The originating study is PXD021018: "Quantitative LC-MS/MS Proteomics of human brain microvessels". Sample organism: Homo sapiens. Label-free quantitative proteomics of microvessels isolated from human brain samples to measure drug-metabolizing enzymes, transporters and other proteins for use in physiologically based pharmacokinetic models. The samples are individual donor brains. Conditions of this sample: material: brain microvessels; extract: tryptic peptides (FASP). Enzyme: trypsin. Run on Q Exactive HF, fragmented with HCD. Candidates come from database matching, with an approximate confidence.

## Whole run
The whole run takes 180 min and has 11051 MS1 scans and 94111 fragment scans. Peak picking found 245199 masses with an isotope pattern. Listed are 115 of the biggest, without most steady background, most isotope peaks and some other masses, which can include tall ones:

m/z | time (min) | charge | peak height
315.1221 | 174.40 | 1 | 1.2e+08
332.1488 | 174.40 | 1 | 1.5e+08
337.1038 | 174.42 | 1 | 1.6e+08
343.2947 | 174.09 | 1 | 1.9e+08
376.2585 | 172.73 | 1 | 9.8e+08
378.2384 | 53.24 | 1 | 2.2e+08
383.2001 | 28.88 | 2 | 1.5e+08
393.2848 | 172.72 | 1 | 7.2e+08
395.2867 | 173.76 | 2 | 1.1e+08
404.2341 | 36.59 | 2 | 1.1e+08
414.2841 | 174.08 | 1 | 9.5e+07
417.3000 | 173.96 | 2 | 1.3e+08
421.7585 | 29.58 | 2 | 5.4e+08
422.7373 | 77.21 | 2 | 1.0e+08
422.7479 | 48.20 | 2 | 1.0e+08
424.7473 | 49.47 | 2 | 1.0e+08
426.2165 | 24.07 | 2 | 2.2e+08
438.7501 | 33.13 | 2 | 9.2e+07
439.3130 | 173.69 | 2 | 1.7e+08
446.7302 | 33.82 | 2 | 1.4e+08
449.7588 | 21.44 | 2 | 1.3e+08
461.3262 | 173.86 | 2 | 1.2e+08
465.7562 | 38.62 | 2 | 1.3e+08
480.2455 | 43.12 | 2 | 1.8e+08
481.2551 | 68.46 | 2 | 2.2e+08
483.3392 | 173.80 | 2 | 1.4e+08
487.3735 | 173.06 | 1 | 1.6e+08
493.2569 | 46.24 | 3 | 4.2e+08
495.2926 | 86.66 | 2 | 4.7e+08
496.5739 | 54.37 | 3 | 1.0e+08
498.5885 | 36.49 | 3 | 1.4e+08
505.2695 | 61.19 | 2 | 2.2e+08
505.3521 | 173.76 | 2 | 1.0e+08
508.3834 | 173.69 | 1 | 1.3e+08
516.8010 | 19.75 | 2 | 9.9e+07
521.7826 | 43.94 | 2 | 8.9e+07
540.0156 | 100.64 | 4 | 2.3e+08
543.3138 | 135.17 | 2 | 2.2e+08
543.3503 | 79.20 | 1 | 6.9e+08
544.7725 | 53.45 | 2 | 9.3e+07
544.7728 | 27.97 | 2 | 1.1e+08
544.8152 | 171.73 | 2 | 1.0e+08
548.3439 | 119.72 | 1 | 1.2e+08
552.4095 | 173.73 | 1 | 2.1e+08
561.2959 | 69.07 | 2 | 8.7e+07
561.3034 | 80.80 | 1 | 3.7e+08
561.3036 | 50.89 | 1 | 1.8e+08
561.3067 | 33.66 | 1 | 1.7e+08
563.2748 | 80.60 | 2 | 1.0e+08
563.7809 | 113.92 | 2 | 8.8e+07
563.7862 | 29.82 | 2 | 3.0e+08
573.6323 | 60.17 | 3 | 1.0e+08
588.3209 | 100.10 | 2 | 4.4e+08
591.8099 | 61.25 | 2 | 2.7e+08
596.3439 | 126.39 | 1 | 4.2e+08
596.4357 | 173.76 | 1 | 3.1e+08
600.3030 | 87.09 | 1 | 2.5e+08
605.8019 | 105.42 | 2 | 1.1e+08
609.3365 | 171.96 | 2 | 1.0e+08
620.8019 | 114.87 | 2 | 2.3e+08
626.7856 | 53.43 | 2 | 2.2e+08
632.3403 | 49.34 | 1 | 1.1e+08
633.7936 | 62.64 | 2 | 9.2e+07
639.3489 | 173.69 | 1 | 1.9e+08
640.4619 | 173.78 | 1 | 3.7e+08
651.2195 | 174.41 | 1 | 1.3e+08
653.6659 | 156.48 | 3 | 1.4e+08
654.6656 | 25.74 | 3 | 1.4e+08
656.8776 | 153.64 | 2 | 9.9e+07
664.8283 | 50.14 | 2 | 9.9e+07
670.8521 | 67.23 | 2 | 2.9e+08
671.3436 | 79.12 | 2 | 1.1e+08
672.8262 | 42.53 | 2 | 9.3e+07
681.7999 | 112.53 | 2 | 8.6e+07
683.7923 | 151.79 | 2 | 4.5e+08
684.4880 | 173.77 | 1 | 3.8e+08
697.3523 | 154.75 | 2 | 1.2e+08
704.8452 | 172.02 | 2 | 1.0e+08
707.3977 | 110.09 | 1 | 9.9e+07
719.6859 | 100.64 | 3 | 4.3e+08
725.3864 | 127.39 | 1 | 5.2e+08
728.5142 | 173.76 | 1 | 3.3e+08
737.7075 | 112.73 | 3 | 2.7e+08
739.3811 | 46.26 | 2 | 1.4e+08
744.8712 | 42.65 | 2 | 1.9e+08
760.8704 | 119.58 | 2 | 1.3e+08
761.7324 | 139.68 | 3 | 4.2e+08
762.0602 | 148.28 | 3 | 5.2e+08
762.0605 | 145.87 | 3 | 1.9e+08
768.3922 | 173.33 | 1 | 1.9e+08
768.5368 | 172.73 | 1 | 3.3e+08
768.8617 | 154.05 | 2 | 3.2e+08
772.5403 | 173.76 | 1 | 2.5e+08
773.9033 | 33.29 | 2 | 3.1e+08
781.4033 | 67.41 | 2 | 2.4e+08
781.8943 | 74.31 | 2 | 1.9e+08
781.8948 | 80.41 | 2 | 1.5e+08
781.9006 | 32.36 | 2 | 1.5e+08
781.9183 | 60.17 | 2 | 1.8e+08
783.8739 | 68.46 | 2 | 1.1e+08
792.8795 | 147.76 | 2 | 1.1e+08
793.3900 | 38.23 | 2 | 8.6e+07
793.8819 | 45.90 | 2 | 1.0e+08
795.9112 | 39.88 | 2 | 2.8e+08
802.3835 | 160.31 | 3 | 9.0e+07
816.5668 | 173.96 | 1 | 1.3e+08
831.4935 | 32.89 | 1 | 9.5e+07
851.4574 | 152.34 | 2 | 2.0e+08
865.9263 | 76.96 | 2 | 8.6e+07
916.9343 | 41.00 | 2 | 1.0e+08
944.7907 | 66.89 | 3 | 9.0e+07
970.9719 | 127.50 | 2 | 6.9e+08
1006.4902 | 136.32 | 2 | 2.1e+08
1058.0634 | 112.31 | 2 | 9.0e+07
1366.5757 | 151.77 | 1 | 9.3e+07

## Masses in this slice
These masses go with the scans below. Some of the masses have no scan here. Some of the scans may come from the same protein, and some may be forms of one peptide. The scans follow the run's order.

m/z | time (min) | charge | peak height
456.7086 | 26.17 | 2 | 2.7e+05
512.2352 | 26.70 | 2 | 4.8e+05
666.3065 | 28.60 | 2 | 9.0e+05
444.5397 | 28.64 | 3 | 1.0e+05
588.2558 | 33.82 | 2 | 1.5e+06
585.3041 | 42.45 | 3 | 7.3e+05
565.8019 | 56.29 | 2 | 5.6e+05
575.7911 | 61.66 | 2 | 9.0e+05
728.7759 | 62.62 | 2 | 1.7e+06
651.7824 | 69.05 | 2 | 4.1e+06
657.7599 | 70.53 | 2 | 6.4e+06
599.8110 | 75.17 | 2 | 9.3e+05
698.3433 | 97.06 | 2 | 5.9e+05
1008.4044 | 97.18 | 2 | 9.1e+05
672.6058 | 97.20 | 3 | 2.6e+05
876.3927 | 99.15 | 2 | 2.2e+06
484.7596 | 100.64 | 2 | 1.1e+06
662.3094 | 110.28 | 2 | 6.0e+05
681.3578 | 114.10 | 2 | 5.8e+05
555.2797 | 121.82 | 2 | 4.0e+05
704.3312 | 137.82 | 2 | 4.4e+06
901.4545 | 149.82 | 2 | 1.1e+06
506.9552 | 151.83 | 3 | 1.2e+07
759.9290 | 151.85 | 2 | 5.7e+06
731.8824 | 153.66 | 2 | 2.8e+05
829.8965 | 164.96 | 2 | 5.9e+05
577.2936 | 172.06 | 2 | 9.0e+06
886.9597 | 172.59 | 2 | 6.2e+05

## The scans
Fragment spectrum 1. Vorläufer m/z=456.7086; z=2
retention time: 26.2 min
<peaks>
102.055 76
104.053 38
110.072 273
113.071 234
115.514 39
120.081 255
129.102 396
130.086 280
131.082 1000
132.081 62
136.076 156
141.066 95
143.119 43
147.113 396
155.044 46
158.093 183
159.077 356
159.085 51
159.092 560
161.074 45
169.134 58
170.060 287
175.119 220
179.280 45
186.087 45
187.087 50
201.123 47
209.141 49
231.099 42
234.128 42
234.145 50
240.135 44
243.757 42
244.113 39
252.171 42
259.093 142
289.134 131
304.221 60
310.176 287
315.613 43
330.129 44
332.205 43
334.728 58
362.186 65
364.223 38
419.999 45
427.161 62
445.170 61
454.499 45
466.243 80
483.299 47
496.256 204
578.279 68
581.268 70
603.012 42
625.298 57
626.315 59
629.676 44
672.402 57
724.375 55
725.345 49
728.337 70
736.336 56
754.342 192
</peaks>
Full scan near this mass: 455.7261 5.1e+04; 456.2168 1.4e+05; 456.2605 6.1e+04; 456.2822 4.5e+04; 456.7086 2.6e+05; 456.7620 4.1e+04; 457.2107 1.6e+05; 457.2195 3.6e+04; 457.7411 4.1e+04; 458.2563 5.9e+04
Hits:
1. SAEEWYK [confident]
Annotation:
| m/z | ion |
|---|---|
| 131.082 | a2 |
| 159.092 | imm(W) |
| 147.113 | y1 |
| 129.102 | y1-18 |
| 159.077 | b2 |
| 310.176 | y2 |
| 130.086 | y1-17 |
| 496.256 | y3 |
| 754.342 | y5 |
| 136.076 | imm(Y) |
| 259.093 | int EE |
| 141.066 | b2-18 |
| 102.055 | imm(E) |
| 427.161 | int EEW-18 |
| 445.170 | int EEW |
| 625.298 | y4 |
| 736.336 | y5-18 |
| 330.129 | int AEE |
| 231.099 | int EE-28 |

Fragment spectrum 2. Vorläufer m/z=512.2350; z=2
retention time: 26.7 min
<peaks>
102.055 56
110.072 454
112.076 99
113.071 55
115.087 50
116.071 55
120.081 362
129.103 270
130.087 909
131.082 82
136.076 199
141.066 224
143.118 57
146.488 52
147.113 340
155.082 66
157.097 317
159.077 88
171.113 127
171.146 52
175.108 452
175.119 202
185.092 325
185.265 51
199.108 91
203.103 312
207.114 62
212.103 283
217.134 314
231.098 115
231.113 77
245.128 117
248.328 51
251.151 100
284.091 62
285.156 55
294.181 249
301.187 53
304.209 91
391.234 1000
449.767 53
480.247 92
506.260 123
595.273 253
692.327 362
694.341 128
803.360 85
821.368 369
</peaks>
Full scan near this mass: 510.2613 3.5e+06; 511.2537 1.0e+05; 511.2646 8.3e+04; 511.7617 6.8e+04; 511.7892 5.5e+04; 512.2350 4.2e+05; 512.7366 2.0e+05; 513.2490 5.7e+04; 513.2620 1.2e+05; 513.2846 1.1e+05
Hits:
1. TTEADDPFK [confident]
Annotation:
| m/z | ion |
|---|---|
| 391.234 | y3 |
| 130.087 | y1-17 |
| 175.108 | a2 |
| 821.368 | y7 |
| 120.081 | imm(F) |
| 692.327 | y6 |
| 147.113 | y1 |
| 185.092 | b2-18 |
| 217.134 | int PF-28 |
| 203.103 | b2 |
| 129.103 | y1-18 |
| 294.181 | y2 |
| 506.260 | y4 |
| 245.128 | int PF |
| 231.098 | int TE |
| 803.360 | y7-18 |
| 102.055 | imm(E) |

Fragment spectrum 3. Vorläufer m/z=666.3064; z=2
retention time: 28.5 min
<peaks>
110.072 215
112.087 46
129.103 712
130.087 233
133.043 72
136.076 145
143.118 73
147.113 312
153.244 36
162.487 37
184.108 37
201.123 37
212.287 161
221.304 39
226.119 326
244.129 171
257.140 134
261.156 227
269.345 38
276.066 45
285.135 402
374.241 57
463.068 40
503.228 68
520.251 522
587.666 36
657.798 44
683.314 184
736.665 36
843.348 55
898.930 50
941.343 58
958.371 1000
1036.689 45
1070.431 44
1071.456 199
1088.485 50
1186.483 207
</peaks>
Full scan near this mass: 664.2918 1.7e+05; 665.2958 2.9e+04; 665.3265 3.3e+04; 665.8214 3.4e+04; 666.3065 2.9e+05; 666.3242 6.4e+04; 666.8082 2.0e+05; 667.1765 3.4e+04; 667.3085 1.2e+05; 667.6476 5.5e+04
Hits:
1. RFTDYC[Carbamidomethyl]DLNK [confident]
Annotation:
| m/z | ion |
|---|---|
| 958.371 | b7 |
| 129.103 | y1-18 |
| 520.251 | b4 |
| 147.113 | y1 |
| 130.087 | y1-17 |
| 261.156 | y2 |
| 1071.456 | b8 |
| 683.314 | b5 |
| 244.129 | y2-17 |
| 136.076 | imm(Y) |
| 133.043 | imm(C(cam)) |
| 503.228 | b4-17 |
| 941.343 | b7-17 |
| 374.241 | y3 |
| 843.348 | b6 |
| 112.087 | imm(R-17) |
| 276.066 | int C[Carbamidomethyl]D |
| 657.798 | p-17^2 |

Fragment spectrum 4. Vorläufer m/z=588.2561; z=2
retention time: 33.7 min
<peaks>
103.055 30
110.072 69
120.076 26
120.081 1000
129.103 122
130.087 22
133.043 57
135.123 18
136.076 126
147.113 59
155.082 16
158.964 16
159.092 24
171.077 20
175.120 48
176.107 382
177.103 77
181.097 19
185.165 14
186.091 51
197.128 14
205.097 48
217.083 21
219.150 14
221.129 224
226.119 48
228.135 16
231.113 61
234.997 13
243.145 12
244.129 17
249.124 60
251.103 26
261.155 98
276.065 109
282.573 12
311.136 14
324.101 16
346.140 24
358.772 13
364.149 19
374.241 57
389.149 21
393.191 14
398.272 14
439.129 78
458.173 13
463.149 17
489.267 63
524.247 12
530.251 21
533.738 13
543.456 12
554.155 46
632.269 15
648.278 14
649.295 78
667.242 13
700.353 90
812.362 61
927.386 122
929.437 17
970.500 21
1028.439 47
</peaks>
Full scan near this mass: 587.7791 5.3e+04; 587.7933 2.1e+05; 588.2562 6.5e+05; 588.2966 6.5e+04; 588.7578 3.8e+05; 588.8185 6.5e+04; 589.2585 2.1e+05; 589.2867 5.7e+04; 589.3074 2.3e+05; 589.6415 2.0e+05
Relative to scan 3, this peptide measures about 156.10 Da lighter. The peaks in common include scan 3's y1, y2 and y3. Shifted by that mass: scan 3's b4 to 364.149 (b3 here).
Hits:
1. FTDYC[Carbamidomethyl]DLNK [confident]
Annotation:
| m/z | ion |
|---|---|
| 120.081 | imm(F) |
| 221.129 | a2 |
| 136.076 | imm(Y) |
| 129.103 | y1-18 |
| 927.386 | y7 |
| 276.065 | int C[Carbamidomethyl]D |
| 261.155 | y2 |
| 439.129 | int DYC[Carbamidomethyl] |
| 649.295 | y5 |
| 489.267 | y4 |
| 812.362 | y6 |
| 231.113 | b2-18 |
| 249.124 | b2 |
| 147.113 | y1 |
| 133.043 | imm(C(cam)) |
| 374.241 | y3 |
| 1028.439 | y8 |
| 554.155 | int DYC[Carbamidomethyl]D |
| 346.140 | b3-18 |
| 130.087 | y1-17 |
| 217.083 | int TD |
| 389.149 | int C[Carbamidomethyl]DL |
| 364.149 | b3 |
| 244.129 | y2-17 |
| 324.101 | int YC[Carbamidomethyl] |
| 228.135 | int LN |
| 632.269 | y5-17 |
| 243.145 | y2-18 |

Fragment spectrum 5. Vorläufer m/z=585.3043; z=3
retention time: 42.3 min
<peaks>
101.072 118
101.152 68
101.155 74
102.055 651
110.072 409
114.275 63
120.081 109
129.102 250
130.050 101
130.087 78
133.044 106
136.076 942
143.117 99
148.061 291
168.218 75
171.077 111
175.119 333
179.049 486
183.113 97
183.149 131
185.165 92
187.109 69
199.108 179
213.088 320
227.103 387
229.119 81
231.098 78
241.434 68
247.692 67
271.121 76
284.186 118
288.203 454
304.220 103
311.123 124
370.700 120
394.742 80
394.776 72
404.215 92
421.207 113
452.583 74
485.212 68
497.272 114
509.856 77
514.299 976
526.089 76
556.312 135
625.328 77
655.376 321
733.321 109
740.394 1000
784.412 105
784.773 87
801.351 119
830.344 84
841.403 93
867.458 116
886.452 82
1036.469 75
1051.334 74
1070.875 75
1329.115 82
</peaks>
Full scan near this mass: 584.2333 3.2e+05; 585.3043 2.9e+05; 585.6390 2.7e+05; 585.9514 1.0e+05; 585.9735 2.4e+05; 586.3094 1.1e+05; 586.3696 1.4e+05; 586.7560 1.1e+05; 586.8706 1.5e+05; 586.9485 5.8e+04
Hits: no reliable match

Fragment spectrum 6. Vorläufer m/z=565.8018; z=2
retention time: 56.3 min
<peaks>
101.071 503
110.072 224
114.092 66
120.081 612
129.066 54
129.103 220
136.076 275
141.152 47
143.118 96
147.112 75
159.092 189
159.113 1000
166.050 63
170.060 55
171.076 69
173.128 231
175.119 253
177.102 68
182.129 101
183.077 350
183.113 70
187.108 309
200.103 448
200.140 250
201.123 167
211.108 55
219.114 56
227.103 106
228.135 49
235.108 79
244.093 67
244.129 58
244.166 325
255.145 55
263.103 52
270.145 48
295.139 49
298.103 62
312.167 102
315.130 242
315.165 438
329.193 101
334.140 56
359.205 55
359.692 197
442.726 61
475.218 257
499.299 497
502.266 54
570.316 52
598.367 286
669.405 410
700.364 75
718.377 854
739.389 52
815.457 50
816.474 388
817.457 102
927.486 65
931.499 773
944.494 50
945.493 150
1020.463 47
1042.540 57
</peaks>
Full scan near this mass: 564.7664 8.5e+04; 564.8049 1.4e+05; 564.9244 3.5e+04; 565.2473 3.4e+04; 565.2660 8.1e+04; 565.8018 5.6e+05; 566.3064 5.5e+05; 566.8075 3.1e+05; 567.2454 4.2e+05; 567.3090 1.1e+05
Hits:
1. AQDFAVGLGPR [confident]
Annotation:
| m/z | ion |
|---|---|
| 931.499 | y9 |
| 120.081 | imm(F) |
| 101.071 | imm(Q) |
| 499.299 | y5 |
| 200.103 | b2 |
| 669.405 | y7 |
| 816.474 | y8 |
| 183.077 | b2-17 |
| 598.367 | y6 |
| 175.119 | y1 |
| 315.130 | b3 |
| 312.167 | y3-17 |
| 329.193 | y3 |
| 298.103 | b3-17 |
| 1042.540 | y10-17 |
| 334.140 | int DFA |
| 255.145 | y2-17 |
| 228.135 | int AVG |

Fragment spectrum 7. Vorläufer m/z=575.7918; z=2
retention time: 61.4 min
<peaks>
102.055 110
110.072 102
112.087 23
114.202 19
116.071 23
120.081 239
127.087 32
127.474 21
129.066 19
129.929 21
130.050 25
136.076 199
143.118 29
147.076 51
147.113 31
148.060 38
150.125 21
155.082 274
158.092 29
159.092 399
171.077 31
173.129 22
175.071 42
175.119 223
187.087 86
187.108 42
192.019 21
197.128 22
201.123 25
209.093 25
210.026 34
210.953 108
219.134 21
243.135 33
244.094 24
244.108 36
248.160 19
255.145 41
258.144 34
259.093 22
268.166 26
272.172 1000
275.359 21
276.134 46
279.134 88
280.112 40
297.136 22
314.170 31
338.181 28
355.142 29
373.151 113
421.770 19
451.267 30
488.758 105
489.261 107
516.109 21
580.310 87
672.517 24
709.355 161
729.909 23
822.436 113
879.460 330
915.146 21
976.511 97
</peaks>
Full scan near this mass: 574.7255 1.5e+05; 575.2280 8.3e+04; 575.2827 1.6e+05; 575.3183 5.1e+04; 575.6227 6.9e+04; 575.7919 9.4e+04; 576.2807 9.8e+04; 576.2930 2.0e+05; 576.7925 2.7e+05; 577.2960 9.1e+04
Hits:
1. SSPGLEELYR [confident]
Annotation:
| m/z | ion |
|---|---|
| 879.460 | y7 |
| 175.119 | y1 |
| 136.076 | imm(Y) |
| 709.355 | y5 |
| 822.436 | y6 |
| 102.055 | imm(E) |
| 489.261 | y8^2 isotope |
| 488.758 | y8^2 |
| 976.511 | y8 |
| 580.310 | y4 |
| 147.076 | a2 |
| 175.071 | b2 |
| 451.267 | y3 |
| 158.092 | y1-17 |
| 338.181 | y2 |
| 268.166 | int PGL |
| 112.087 | imm(R-17) |

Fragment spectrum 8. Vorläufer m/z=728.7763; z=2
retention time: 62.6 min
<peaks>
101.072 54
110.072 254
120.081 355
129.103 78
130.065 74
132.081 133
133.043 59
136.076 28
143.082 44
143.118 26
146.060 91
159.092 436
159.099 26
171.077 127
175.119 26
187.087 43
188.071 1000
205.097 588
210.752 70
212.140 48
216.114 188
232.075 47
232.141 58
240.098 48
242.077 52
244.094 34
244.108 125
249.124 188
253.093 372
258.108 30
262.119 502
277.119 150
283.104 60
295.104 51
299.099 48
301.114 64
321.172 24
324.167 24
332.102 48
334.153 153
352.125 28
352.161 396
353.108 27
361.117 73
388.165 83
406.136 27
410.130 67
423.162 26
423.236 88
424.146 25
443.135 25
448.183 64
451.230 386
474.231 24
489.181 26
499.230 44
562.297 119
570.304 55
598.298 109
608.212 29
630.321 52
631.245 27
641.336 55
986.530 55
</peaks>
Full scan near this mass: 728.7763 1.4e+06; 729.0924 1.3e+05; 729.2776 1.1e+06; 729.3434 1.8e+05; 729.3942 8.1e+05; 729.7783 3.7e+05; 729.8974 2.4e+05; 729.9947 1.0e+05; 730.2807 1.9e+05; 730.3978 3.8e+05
Hits:
1. FEGNC[Carbamidomethyl]AEQDGSGW [fairly confident]
Annotation:
| m/z | ion |
|---|---|
| 205.097 | y1 |
| 262.119 | y2 |
| 159.092 | imm(W) |
| 120.081 | imm(F) |
| 249.124 | a2 |
| 277.119 | b2 |
| 244.108 | y2-18 |
| 388.165 | y4-18 |
| 361.117 | int C[Carbamidomethyl]AE |
| 301.114 | int EGN |
| 448.183 | b4 |
| 283.104 | int EGN-18 |
| 133.043 | imm(C(cam)) |
| 101.072 | imm(Q) |
| 332.102 | int GNC[Carbamidomethyl] |
| 187.087 | y1-18 |
| 608.212 | b5 |
| 631.245 | y6-18 |

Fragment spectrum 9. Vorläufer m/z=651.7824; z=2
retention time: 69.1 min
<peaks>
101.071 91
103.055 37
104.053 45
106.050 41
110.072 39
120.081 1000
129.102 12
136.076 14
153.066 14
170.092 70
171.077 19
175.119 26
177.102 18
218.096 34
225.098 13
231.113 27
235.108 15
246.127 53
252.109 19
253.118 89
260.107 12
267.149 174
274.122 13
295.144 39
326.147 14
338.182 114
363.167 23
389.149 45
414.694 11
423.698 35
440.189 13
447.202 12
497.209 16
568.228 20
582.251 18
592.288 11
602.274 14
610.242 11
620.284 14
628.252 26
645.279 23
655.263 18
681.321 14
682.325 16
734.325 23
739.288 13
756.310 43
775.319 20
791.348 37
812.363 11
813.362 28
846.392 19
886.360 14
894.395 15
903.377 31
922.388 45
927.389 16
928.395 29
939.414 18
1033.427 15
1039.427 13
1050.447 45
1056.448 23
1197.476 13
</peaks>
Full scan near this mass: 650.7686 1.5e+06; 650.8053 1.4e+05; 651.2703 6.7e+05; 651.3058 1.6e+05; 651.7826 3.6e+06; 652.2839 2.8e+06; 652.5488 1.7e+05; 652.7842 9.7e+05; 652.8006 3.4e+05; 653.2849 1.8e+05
Hits:
1. FFTSHNGMQFS [confident]
Annotation:
| m/z | ion |
|---|---|
| 120.081 | imm(F) |
| 267.149 | a2 |
| 101.071 | imm(Q) |
| 253.118 | y2 |
| 922.388 | b8 |
| 104.053 | imm(M) |
| 1050.447 | b9 |
| 106.050 | y1 |
| 295.144 | b2 |
| 110.072 | imm(H) |
| 791.348 | b7 |
| 363.167 | y3-18 |
| 734.325 | b6 |
| 252.109 | int HN |
| 894.395 | a8 |
| 235.108 | y2-18 |
| 1033.427 | b9-17 |
| 326.147 | int TSH |
| 620.284 | b5 |
| 602.274 | b5-18 |
| 440.189 | int TSHN |
| 225.098 | int SH |
| 260.107 | int MQ |
| 592.288 | a5 |

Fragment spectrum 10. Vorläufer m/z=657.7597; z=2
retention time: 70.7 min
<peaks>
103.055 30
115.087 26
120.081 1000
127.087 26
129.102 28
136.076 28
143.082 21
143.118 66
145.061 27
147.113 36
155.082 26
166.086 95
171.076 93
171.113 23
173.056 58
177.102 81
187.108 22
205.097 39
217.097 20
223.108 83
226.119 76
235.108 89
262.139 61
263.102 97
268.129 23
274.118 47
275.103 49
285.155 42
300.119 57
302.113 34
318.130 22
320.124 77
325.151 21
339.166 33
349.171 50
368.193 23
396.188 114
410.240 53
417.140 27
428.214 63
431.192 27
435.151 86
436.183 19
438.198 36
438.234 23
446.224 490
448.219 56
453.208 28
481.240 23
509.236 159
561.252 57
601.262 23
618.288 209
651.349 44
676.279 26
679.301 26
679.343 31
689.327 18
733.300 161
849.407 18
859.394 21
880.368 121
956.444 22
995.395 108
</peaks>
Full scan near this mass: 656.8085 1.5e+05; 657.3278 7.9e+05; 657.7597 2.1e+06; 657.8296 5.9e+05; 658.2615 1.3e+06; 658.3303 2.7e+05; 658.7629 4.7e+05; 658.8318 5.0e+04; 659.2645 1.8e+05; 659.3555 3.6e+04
Hits:
1. DGFDFGDDPSDK [confident]
Annotation:
| m/z | ion |
|---|---|
| 120.081 | imm(F) |
| 446.224 | y4 |
| 733.300 | y7 |
| 880.368 | y8 |
| 995.395 | y9 |
| 263.102 | int FD |
| 235.108 | int FD-28 |
| 435.151 | b4 |
| 177.102 | int GF-28 |
| 320.124 | b3 |
| 428.214 | y4-18 |
| 262.139 | y2 |
| 173.056 | b2 |
| 561.252 | y5 |
| 300.119 | int DPS |
| 349.171 | y3 |
| 205.097 | int GF |
| 147.113 | y1 |
| 302.113 | b3-18 |
| 129.102 | y1-18 |
| 145.061 | a2 |
| 417.140 | b4-18 |
| 676.279 | y6 |

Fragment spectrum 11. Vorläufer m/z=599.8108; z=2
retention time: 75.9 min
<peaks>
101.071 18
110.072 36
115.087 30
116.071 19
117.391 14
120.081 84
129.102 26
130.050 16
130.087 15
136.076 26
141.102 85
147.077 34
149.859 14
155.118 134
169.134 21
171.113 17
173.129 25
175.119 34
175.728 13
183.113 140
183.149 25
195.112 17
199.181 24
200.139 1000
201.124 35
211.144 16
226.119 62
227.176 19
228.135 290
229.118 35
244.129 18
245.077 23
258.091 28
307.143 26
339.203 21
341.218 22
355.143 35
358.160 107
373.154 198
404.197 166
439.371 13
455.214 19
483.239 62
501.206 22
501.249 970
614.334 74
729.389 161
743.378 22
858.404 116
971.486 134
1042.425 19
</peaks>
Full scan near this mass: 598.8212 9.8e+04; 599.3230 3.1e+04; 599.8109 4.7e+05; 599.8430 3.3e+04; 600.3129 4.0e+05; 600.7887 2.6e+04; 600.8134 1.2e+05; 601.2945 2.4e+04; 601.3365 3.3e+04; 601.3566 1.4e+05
Hits:
1. NIIDELPPC[Carbamidomethyl]K [confident]
Annotation:
| m/z | ion |
|---|---|
| 200.139 | a2 |
| 501.249 | y4 |
| 228.135 | b2 |
| 404.197 | y3 |
| 971.486 | y8 |
| 858.404 | y7 |
| 358.160 | int IDE |
| 614.334 | y5 |
| 483.239 | y4-18 |
| 229.118 | int ID |
| 201.124 | int ID-28 |
| 355.143 | int PPC[Carbamidomethyl] |
| 258.091 | int PC[Carbamidomethyl] |
| 307.143 | y2 |
| 129.102 | y1-18 |
| 183.149 | int LP-28 |
| 199.181 | int II-28 |
| 245.077 | int DE |
| 743.378 | y6 |
| 341.218 | b3 |
| 455.214 | int DELP |
| 227.176 | int II |
| 195.112 | int PP |
| 211.144 | int LP |
| 130.087 | y1-17 |

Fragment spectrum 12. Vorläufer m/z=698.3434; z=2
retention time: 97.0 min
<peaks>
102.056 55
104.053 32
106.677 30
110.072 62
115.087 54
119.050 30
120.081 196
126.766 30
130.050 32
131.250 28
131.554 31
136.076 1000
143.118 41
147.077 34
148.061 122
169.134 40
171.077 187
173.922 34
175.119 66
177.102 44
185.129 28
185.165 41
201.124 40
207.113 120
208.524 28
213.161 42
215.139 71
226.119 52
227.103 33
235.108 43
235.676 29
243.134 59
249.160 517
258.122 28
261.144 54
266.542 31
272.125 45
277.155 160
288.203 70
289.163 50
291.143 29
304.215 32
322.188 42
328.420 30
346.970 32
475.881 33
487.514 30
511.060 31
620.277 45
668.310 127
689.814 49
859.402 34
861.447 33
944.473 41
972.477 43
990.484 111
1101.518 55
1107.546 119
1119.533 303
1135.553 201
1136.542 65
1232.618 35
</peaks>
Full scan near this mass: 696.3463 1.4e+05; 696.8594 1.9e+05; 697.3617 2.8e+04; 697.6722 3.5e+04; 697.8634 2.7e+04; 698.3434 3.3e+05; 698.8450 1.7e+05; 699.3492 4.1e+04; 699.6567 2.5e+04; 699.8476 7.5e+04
Hits:
1. YLEEERPFAIE [confident]
Annotation:
| m/z | ion |
|---|---|
| 136.076 | imm(Y) |
| 249.160 | a2 |
| 1119.533 | y9 |
| 1135.553 | b9 |
| 120.081 | imm(F) |
| 277.155 | b2 |
| 148.061 | y1 |
| 1107.546 | a9 |
| 990.484 | y8 |
| 243.134 | y2-18 |
| 1101.518 | y9-18 |
| 102.056 | imm(E) |
| 261.144 | y2 |
| 972.477 | y8-18 |
| 1232.618 | y10 |
| 861.447 | y7 |
| 130.050 | y1-18 |
| 185.129 | int AI |

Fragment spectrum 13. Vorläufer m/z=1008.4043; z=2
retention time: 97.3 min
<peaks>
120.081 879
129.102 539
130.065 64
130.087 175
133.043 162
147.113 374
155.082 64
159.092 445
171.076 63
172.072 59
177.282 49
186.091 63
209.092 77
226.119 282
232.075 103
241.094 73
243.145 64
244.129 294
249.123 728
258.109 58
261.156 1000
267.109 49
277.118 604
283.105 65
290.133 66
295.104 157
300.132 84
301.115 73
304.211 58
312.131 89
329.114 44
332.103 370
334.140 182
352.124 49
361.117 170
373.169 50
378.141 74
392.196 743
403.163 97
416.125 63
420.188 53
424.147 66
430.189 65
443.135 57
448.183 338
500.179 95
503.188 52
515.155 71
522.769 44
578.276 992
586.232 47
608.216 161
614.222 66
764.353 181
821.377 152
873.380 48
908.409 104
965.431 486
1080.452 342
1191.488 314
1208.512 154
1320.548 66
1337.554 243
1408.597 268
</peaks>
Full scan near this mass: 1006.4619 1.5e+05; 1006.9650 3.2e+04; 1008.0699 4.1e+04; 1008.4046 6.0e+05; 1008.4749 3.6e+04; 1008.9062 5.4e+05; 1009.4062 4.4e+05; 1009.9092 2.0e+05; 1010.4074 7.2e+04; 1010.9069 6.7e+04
Compared with scan 8, this peptide measures about 559.26 Da heavier. The peaks in common include that scan's b2, b4 and b5. Moved by the same mass: that scan's y1 to 764.353 (y5 here), y2 to 821.377 (y6 here).
Hits:
1. FEGNC[Carbamidomethyl]AEQDGSGWWMNK [confident]
Annotation:
| m/z | ion |
|---|---|
| 261.156 | y2 |
| 578.276 | y4 |
| 120.081 | imm(F) |
| 392.196 | y3 |
| 249.123 | a2 |
| 277.118 | b2 |
| 129.102 | y1-18 |
| 965.431 | y8 |
| 159.092 | imm(W) |
| 147.113 | y1 |
| 332.103 | int GNC[Carbamidomethyl] |
| 1080.452 | y9 |
| 448.183 | b4 |
| 1191.488 | y10-17 |
| 244.129 | y2-17 |
| 1408.597 | y12 |
| 1337.554 | y11 |
| 334.140 | b3 |
| 764.353 | y5 |
| 130.087 | y1-17 |
| 361.117 | int C[Carbamidomethyl]AE |
| 133.043 | imm(C(cam)) |
| 608.216 | b5 |
| 1208.512 | y10 |
| 821.377 | y6 |
| 908.409 | y7 |
| 232.075 | int C[Carbamidomethyl]A |
| 301.115 | int EGN |
| 283.105 | int EGN-18 |
| 430.189 | int GWW |
| 243.145 | y2-18 |
| 172.072 | int GN |
| 258.109 | int EQ |
| 420.188 | a4 |
| 373.169 | int WW |

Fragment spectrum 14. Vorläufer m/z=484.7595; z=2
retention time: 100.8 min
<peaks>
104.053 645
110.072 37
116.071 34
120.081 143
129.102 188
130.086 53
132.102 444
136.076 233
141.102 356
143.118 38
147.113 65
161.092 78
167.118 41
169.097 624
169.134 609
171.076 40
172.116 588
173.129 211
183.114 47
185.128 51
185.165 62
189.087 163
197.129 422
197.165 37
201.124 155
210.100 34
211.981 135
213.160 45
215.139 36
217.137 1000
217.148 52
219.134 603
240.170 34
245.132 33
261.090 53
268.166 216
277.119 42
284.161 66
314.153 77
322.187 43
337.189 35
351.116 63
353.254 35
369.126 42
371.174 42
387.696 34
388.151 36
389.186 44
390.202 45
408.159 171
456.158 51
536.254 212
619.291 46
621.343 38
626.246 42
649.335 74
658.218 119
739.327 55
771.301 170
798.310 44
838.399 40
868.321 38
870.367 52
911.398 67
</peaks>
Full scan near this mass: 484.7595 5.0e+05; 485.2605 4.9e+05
Hits:
1. KMEFITSL [confident]
Annotation:
| m/z | ion |
|---|---|
| 104.053 | imm(M) |
| 219.134 | y2 |
| 132.102 | y1 |
| 536.254 | b4 |
| 408.159 | int MEF |
| 201.124 | y2-18 |
| 120.081 | imm(F) |
| 649.335 | b5 |
| 390.202 | int EFI |
| 389.186 | b3 |
| 371.174 | b3-18 |
| 621.343 | a5 |

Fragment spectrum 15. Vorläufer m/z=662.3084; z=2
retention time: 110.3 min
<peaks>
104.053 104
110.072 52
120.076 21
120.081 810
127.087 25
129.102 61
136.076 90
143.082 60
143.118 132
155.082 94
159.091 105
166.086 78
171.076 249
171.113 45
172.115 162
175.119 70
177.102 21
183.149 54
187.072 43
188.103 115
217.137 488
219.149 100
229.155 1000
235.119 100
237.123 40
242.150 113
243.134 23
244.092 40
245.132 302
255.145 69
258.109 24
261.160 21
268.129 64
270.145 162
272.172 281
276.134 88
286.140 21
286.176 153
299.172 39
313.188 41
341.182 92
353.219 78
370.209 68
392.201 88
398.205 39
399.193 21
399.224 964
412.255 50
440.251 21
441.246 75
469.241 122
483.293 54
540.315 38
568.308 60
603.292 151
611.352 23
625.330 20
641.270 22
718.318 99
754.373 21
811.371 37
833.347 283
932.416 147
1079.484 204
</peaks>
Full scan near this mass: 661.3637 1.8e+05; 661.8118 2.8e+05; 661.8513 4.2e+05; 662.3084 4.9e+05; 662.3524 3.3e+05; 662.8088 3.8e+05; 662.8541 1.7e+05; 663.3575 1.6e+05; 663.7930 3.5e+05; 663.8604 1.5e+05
Hits:
1. MLFVDDMAEPR [confident]
Annotation:
| m/z | ion |
|---|---|
| 120.081 | imm(F) |
| 217.137 | a2 |
| 245.132 | b2 |
| 833.347 | y7 |
| 272.172 | y2 |
| 1079.484 | y9 |
| 603.292 | y5 |
| 932.416 | y8 |
| 104.053 | imm(M) |
| 718.318 | y6 |
| 392.201 | b3 |
| 175.119 | y1 |
| 255.145 | y2-17 |

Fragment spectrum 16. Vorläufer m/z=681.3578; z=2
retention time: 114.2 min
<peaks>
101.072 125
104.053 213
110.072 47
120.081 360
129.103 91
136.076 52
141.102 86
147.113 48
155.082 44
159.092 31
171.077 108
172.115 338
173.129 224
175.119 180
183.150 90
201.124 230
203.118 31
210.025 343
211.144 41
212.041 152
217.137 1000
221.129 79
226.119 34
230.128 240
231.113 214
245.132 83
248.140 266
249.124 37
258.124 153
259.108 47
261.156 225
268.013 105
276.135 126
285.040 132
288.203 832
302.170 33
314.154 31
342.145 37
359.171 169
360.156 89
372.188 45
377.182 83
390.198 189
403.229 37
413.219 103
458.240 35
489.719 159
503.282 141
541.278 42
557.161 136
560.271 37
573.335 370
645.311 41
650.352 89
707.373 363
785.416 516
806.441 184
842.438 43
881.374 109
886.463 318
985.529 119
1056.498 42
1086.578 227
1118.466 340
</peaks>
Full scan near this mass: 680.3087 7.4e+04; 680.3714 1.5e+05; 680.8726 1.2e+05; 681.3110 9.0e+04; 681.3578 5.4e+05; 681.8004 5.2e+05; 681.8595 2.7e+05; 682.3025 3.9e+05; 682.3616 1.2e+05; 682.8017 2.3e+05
Hits:
1. QFTVTPDGIDLR [confident]
Annotation:
| m/z | ion |
|---|---|
| 288.203 | y2 |
| 785.416 | y7 |
| 573.335 | y5 |
| 120.081 | imm(F) |
| 886.463 | y8 |
| 248.140 | a2 |
| 1086.578 | y10 |
| 175.119 | y1 |
| 359.171 | b3-18 |
| 258.124 | b2-18 |
| 276.135 | b2 |
| 101.072 | a1 |
| 985.529 | y9 |
| 360.156 | b3-17 |
| 377.182 | b3 |
| 259.108 | b2-17 |
| 1056.498 | b10-18 |
| 560.271 | b5-17 |
| 403.229 | y3 |
| 458.240 | b4-18 |
| 302.170 | int TVT |

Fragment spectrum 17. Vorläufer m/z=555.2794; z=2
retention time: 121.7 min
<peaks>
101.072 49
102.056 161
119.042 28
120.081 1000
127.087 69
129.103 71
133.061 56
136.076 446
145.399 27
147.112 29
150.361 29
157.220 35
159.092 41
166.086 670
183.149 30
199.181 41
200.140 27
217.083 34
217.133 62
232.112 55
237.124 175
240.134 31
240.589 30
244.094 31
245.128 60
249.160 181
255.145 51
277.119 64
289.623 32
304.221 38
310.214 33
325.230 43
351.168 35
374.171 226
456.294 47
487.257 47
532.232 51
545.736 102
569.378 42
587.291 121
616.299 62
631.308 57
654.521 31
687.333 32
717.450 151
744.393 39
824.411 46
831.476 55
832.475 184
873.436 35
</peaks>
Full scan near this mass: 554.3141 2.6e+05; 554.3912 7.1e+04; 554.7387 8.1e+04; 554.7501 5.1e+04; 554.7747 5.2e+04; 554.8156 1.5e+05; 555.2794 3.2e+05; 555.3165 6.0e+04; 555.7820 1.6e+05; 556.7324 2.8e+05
Hits:
1. KEPFELEAF [confident]
Annotation:
| m/z | ion |
|---|---|
| 120.081 | imm(F) |
| 166.086 | y1 |
| 374.171 | int EPF |
| 237.124 | y2 |
| 102.056 | imm(E) |
| 616.299 | int PFELE |
| 631.308 | b5 |
| 487.257 | int PFEL |
| 744.393 | b6 |
| 873.436 | b7 |
| 687.333 | int PFELEA |
| 240.134 | b2-18 |

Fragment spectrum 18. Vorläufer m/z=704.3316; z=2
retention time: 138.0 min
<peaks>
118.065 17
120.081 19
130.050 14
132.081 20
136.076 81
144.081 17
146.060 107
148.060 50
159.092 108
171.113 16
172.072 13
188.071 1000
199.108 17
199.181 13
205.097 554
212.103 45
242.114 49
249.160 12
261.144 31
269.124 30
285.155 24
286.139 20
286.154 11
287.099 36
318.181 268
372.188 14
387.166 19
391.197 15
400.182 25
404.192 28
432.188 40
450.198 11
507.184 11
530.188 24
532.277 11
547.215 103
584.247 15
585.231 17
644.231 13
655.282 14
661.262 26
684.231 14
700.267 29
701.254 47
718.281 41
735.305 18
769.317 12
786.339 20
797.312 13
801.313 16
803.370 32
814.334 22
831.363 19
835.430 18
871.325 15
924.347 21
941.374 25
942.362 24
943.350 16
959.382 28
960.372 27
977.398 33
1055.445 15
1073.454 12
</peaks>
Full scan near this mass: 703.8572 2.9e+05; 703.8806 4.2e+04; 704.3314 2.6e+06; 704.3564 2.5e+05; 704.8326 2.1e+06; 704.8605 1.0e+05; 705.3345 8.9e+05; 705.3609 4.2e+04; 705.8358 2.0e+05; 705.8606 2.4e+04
Hits:
1. ASTPNGYDNGIIW [leaning]
Annotation:
| m/z | ion |
|---|---|
| 205.097 | y1 |
| 318.181 | y2 |
| 159.092 | imm(W) |
| 547.215 | int PNGYD |
| 136.076 | imm(Y) |
| 242.114 | b3-18 |
| 432.188 | int PNGY |
| 287.099 | int DNG |
| 977.398 | b10 |
| 269.124 | int PNG |
| 959.382 | b10-18 |
| 960.372 | b10-17 |
| 661.262 | int PNGYDN |
| 400.182 | int STPN |
| 285.155 | int NGI |
| 286.139 | int STP |
| 1073.454 | b11-17 |

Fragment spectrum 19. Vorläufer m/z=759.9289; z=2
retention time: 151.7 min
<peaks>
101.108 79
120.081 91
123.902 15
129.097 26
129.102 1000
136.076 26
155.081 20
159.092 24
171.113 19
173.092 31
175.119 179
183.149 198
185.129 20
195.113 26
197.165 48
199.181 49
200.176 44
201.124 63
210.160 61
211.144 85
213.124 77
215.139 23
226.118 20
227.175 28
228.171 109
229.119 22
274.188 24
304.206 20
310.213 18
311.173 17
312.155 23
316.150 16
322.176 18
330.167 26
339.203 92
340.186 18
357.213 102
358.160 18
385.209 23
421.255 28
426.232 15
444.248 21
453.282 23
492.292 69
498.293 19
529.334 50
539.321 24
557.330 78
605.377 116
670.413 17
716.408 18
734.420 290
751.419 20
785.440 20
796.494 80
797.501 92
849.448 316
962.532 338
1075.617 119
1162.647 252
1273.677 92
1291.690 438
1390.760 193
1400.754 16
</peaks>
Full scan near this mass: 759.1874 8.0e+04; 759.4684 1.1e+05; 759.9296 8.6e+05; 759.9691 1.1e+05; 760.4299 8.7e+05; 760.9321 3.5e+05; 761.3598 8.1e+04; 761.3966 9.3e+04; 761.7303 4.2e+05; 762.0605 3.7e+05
Hits:
1. KVESLLDELAFVR [confident]
Annotation:
| m/z | ion |
|---|---|
| 1291.690 | y11 |
| 962.532 | y8 |
| 849.448 | y7 |
| 734.420 | y6 |
| 1162.647 | y10 |
| 1390.760 | y12 |
| 175.119 | y1 |
| 1075.617 | y9 |
| 605.377 | y5 |
| 228.171 | b2 |
| 357.213 | b3 |
| 1273.677 | y11-18 |
| 339.203 | b3-18 |
| 120.081 | imm(F) |
| 211.144 | b2-17 |
| 101.108 | a1 |
| 557.330 | b5 |
| 492.292 | y4 |
| 201.124 | int SL |
| 210.160 | b2-18 |
| 529.334 | a5 |
| 199.181 | int LL-28 |
| 200.176 | a2 |
| 421.255 | y3 |
| 227.175 | int LL |
| 330.167 | int ESL |
| 274.188 | y2 |
| 539.321 | b5-18 |
| 312.155 | int ESL-18 |
| 229.119 | int VE |
| 444.248 | b4 |
| 751.419 | p-17^2 |
| 185.129 | int LA |
| 785.440 | b7 |
| 358.160 | int LDE |
| 340.186 | b3-17 |
| 716.408 | y6-18 |
| 670.413 | b6 |
| 316.150 | int VES |
| 426.232 | b4-18 |

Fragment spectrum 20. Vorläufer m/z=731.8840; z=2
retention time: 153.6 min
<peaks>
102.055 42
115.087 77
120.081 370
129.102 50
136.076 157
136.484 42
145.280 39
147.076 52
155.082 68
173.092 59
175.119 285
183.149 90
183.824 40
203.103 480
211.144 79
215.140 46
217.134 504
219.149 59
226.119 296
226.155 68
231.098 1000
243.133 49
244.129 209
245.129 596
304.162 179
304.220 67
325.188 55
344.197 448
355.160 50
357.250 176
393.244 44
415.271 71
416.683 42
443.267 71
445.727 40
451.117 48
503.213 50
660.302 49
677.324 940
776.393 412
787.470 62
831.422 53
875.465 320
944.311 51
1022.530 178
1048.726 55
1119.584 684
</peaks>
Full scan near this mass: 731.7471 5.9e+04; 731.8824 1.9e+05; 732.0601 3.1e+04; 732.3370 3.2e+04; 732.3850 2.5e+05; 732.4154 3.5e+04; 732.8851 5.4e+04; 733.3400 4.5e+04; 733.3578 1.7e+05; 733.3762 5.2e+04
Hits:
1. TELPFVVPFEER [confident]
Annotation:
| m/z | ion |
|---|---|
| 231.098 | b2 |
| 677.324 | y5 |
| 1119.584 | y9 |
| 245.129 | int PF |
| 217.134 | int PF-28 |
| 203.103 | a2 |
| 344.197 | int PFV |
| 776.393 | y6 |
| 120.081 | imm(F) |
| 875.465 | y7 |
| 175.119 | y1 |
| 304.162 | y2 |
| 1022.530 | y8 |
| 183.149 | int LP-28 |
| 211.144 | int LP |
| 443.267 | int PFVV |
| 503.213 | int PFEE |
| 243.133 | int EL |
| 660.302 | y5-17 |
| 215.140 | int EL-28 |
| 102.055 | imm(E) |

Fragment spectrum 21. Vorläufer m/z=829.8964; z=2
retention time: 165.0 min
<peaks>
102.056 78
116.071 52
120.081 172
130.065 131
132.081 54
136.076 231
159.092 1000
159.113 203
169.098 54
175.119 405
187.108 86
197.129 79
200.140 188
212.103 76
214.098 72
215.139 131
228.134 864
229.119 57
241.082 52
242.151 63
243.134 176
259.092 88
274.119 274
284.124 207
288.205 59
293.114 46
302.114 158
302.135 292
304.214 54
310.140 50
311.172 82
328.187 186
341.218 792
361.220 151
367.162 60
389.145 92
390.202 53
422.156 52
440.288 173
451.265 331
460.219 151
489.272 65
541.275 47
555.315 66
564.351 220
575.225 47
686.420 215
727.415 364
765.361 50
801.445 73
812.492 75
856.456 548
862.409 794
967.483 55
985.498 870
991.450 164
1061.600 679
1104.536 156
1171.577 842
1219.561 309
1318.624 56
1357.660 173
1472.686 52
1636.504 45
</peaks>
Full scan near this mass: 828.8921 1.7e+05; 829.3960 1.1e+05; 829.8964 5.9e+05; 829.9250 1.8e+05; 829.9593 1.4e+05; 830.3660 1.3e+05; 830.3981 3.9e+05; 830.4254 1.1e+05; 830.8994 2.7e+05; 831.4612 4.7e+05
Hits:
1. VSDWWEEYIYLR [confident]
Annotation:
| m/z | ion |
|---|---|
| 159.092 | imm(W) |
| 985.498 | y7 |
| 1171.577 | y8 |
| 856.456 | y6 |
| 175.119 | y1 |
| 727.415 | y5 |
| 451.265 | y3 |
| 302.135 | b3 |
| 274.119 | int DW-28 |
| 136.076 | imm(Y) |
| 564.351 | y4 |
| 284.124 | b3-18 |
| 159.113 | a2 |
| 1357.660 | y9 |
| 302.114 | int DW |
| 389.145 | int SDW |
| 259.092 | int EE |
| 187.108 | b2 |
| 102.056 | imm(E) |
| 288.205 | y2 |
| 967.483 | y7-18 |
| 169.098 | b2-18 |
| 1472.686 | y10 |
| 241.082 | int EE-18 |
| 422.156 | int EEY |
| 575.225 | int SDWW |
| 293.114 | int EY |

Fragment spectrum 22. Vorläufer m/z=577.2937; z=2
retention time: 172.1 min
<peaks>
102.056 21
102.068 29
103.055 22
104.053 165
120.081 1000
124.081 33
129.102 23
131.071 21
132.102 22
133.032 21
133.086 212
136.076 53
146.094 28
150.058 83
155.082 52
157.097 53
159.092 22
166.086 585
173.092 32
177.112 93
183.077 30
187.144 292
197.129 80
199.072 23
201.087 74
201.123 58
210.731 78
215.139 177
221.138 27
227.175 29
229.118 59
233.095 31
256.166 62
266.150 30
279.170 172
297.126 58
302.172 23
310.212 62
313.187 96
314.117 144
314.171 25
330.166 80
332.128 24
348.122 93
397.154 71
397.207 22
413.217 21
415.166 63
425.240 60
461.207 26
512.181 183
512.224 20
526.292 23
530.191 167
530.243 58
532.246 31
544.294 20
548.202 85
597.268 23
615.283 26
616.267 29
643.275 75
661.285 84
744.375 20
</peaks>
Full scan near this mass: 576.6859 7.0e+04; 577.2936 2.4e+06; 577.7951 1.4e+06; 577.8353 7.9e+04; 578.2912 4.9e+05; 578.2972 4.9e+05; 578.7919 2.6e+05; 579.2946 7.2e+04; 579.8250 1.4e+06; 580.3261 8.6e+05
Hits:
1. EAMTDIITLF [confident]
Annotation:
| m/z | ion |
|---|---|
| 120.081 | imm(F) |
| 166.086 | y1 |
| 187.144 | int IT-28 |
| 215.139 | int IT |
| 279.170 | y2 |
| 530.191 | b5-18 |
| 104.053 | imm(M) |
| 314.117 | b3-18 |
| 348.122 | int MTD |
| 548.202 | b5 |
| 661.285 | b6 |
| 197.129 | int IT-18 |
| 330.166 | int TDI |
| 643.275 | b6-18 |
| 201.087 | b2 |
| 415.166 | b4-18 |
| 229.118 | int DI |
| 201.123 | int DI-28 |
| 173.092 | a2 |
| 233.095 | int MT |
| 183.077 | b2-18 |
| 227.175 | int II |
| 461.207 | int MTDI |
| 332.128 | b3 |
| 102.056 | a1 |

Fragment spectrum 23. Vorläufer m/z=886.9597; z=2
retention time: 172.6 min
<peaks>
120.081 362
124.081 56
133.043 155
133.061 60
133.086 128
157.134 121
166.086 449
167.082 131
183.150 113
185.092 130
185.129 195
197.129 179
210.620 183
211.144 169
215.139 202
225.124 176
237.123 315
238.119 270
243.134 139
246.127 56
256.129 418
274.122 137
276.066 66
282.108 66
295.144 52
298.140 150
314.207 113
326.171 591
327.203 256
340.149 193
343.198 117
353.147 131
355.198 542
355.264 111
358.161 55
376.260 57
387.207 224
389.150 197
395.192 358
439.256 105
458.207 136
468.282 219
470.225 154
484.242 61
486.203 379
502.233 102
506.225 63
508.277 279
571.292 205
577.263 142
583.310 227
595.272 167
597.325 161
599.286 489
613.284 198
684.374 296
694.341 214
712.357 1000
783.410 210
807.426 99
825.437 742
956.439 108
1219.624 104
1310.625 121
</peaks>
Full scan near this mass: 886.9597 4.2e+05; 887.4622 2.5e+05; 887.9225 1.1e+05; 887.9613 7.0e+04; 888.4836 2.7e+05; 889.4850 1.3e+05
Hits:
1. ELDPSAVLPLDC[Carbamidomethyl]LLAF [confident]
Annotation:
| m/z | ion |
|---|---|
| 712.357 | b7 |
| 825.437 | b8 |
| 326.171 | int LDP |
| 355.198 | int PSAV |
| 599.286 | int PLDC[Carbamidomethyl]L |
| 166.086 | y1 |
| 256.129 | int PSA |
| 486.203 | int PLDC[Carbamidomethyl] |
| 120.081 | imm(F) |
| 237.123 | y2 |
| 238.119 | int PSA-18 |
| 387.207 | int C[Carbamidomethyl]LL |
| 468.282 | int PSAVL |
| 694.341 | b7-18 |
| 215.139 | a2 |
| 613.284 | b6 |
| 389.150 | int LDC[Carbamidomethyl] |
| 340.149 | b3-18 |
| 225.124 | b2-18 |
| 595.272 | b6-18 |
| 133.043 | imm(C(cam)) |
| 243.134 | b2 |
| 1310.625 | b12 |
| 439.256 | int LPLD |
| 502.233 | int LDC[Carbamidomethyl]L |
| 807.426 | b8-18 |
| 358.161 | b3 |

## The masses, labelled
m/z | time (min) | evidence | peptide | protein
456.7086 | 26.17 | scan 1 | SAEEWYK | INA
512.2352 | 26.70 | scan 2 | TTEADDPFK | SMOC1
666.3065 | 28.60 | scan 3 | RFTDYC[Carbamidomethyl]DLNK | SMOC1
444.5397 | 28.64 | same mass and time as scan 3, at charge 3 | RFTDYC[Carbamidomethyl]DLNK | SMOC1
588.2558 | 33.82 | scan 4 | FTDYC[Carbamidomethyl]DLNK | SMOC1
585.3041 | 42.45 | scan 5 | unknown | -
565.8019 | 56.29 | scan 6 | AQDFAVGLGPR | CPT1A
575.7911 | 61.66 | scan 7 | SSPGLEELYR | CCAR2
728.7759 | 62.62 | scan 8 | FEGNC[Carbamidomethyl]AEQDGSGW | FGG
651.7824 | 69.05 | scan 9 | FFTSHNGMQFS | FGG
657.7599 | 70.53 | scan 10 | DGFDFGDDPSDK | FGG
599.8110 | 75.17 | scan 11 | NIIDELPPC[Carbamidomethyl]K | SYPL1
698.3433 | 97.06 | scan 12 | YLEEERPFAIE | HSPA4L
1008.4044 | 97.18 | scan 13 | FEGNC[Carbamidomethyl]AEQDGSGWWMNK | FGG
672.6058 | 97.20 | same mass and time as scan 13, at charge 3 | FEGNC[Carbamidomethyl]AEQDGSGWWMNK | FGG
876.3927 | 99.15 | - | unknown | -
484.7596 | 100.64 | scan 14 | KMEFITSL | SMOC1
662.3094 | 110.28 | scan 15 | MLFVDDMAEPR | CCAR2
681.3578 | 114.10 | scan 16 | QFTVTPDGIDLR | CPT1A
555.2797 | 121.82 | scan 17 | KEPFELEAF | HSPA4L
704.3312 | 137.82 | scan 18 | ASTPNGYDNGIIW (uncertain) | FGG, if the peptide is right
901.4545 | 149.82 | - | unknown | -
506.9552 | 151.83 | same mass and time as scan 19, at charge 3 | KVESLLDELAFVR | INA
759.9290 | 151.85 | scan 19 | KVESLLDELAFVR | INA
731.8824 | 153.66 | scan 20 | TELPFVVPFEER | UBE3C
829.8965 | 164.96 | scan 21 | VSDWWEEYIYLR | CPT1A (or a close relative)
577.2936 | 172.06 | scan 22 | EAMTDIITLF | CPT1A
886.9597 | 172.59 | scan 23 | ELDPSAVLPLDC[Carbamidomethyl]LLAF | CCAR2

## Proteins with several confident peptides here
- Scans 1 and 19: 2 peptides of Alpha-internexin (INA, Q16352). These scans cover residues 216-228 and 282-288 of its 499 residues.
- Scans 2, 3, 4 and 14: 4 peptides of SPARC-related modular calcium-binding protein 1 (SMOC1, Q9H4F8). These scans cover residues 300-308, 320-327 and 403-412 of its 434 residues.
- Scans 6, 16, 21 and 22: 4 peptides of Carnitine O-palmitoyltransferase 1, liver isoform (CPT1A, P50416). These scans cover residues 11-22, 206-216, 232-243 and 756-765 of its 773 residues. 1 of the peptides could also come from a close relative.
- Scans 7, 15 and 23: 3 peptides of Cell cycle and apoptosis regulator protein 2 (CCAR2, Q8N163). These scans cover residues 314-323, 326-336 and 694-709 of its 923 residues.
- Scans 8, 9, 10 and 13: 4 peptides of Fibrinogen gamma chain (FGG, P02679). These scans cover residues 317-339 and 348-364 of its 453 residues. Scan 18 may belong here too.
- Scans 12 and 17: 2 peptides of Heat shock 70 kDa protein 4L (HSPA4L, O95757). These scans cover residues 105-115 and 437-445 of its 839 residues.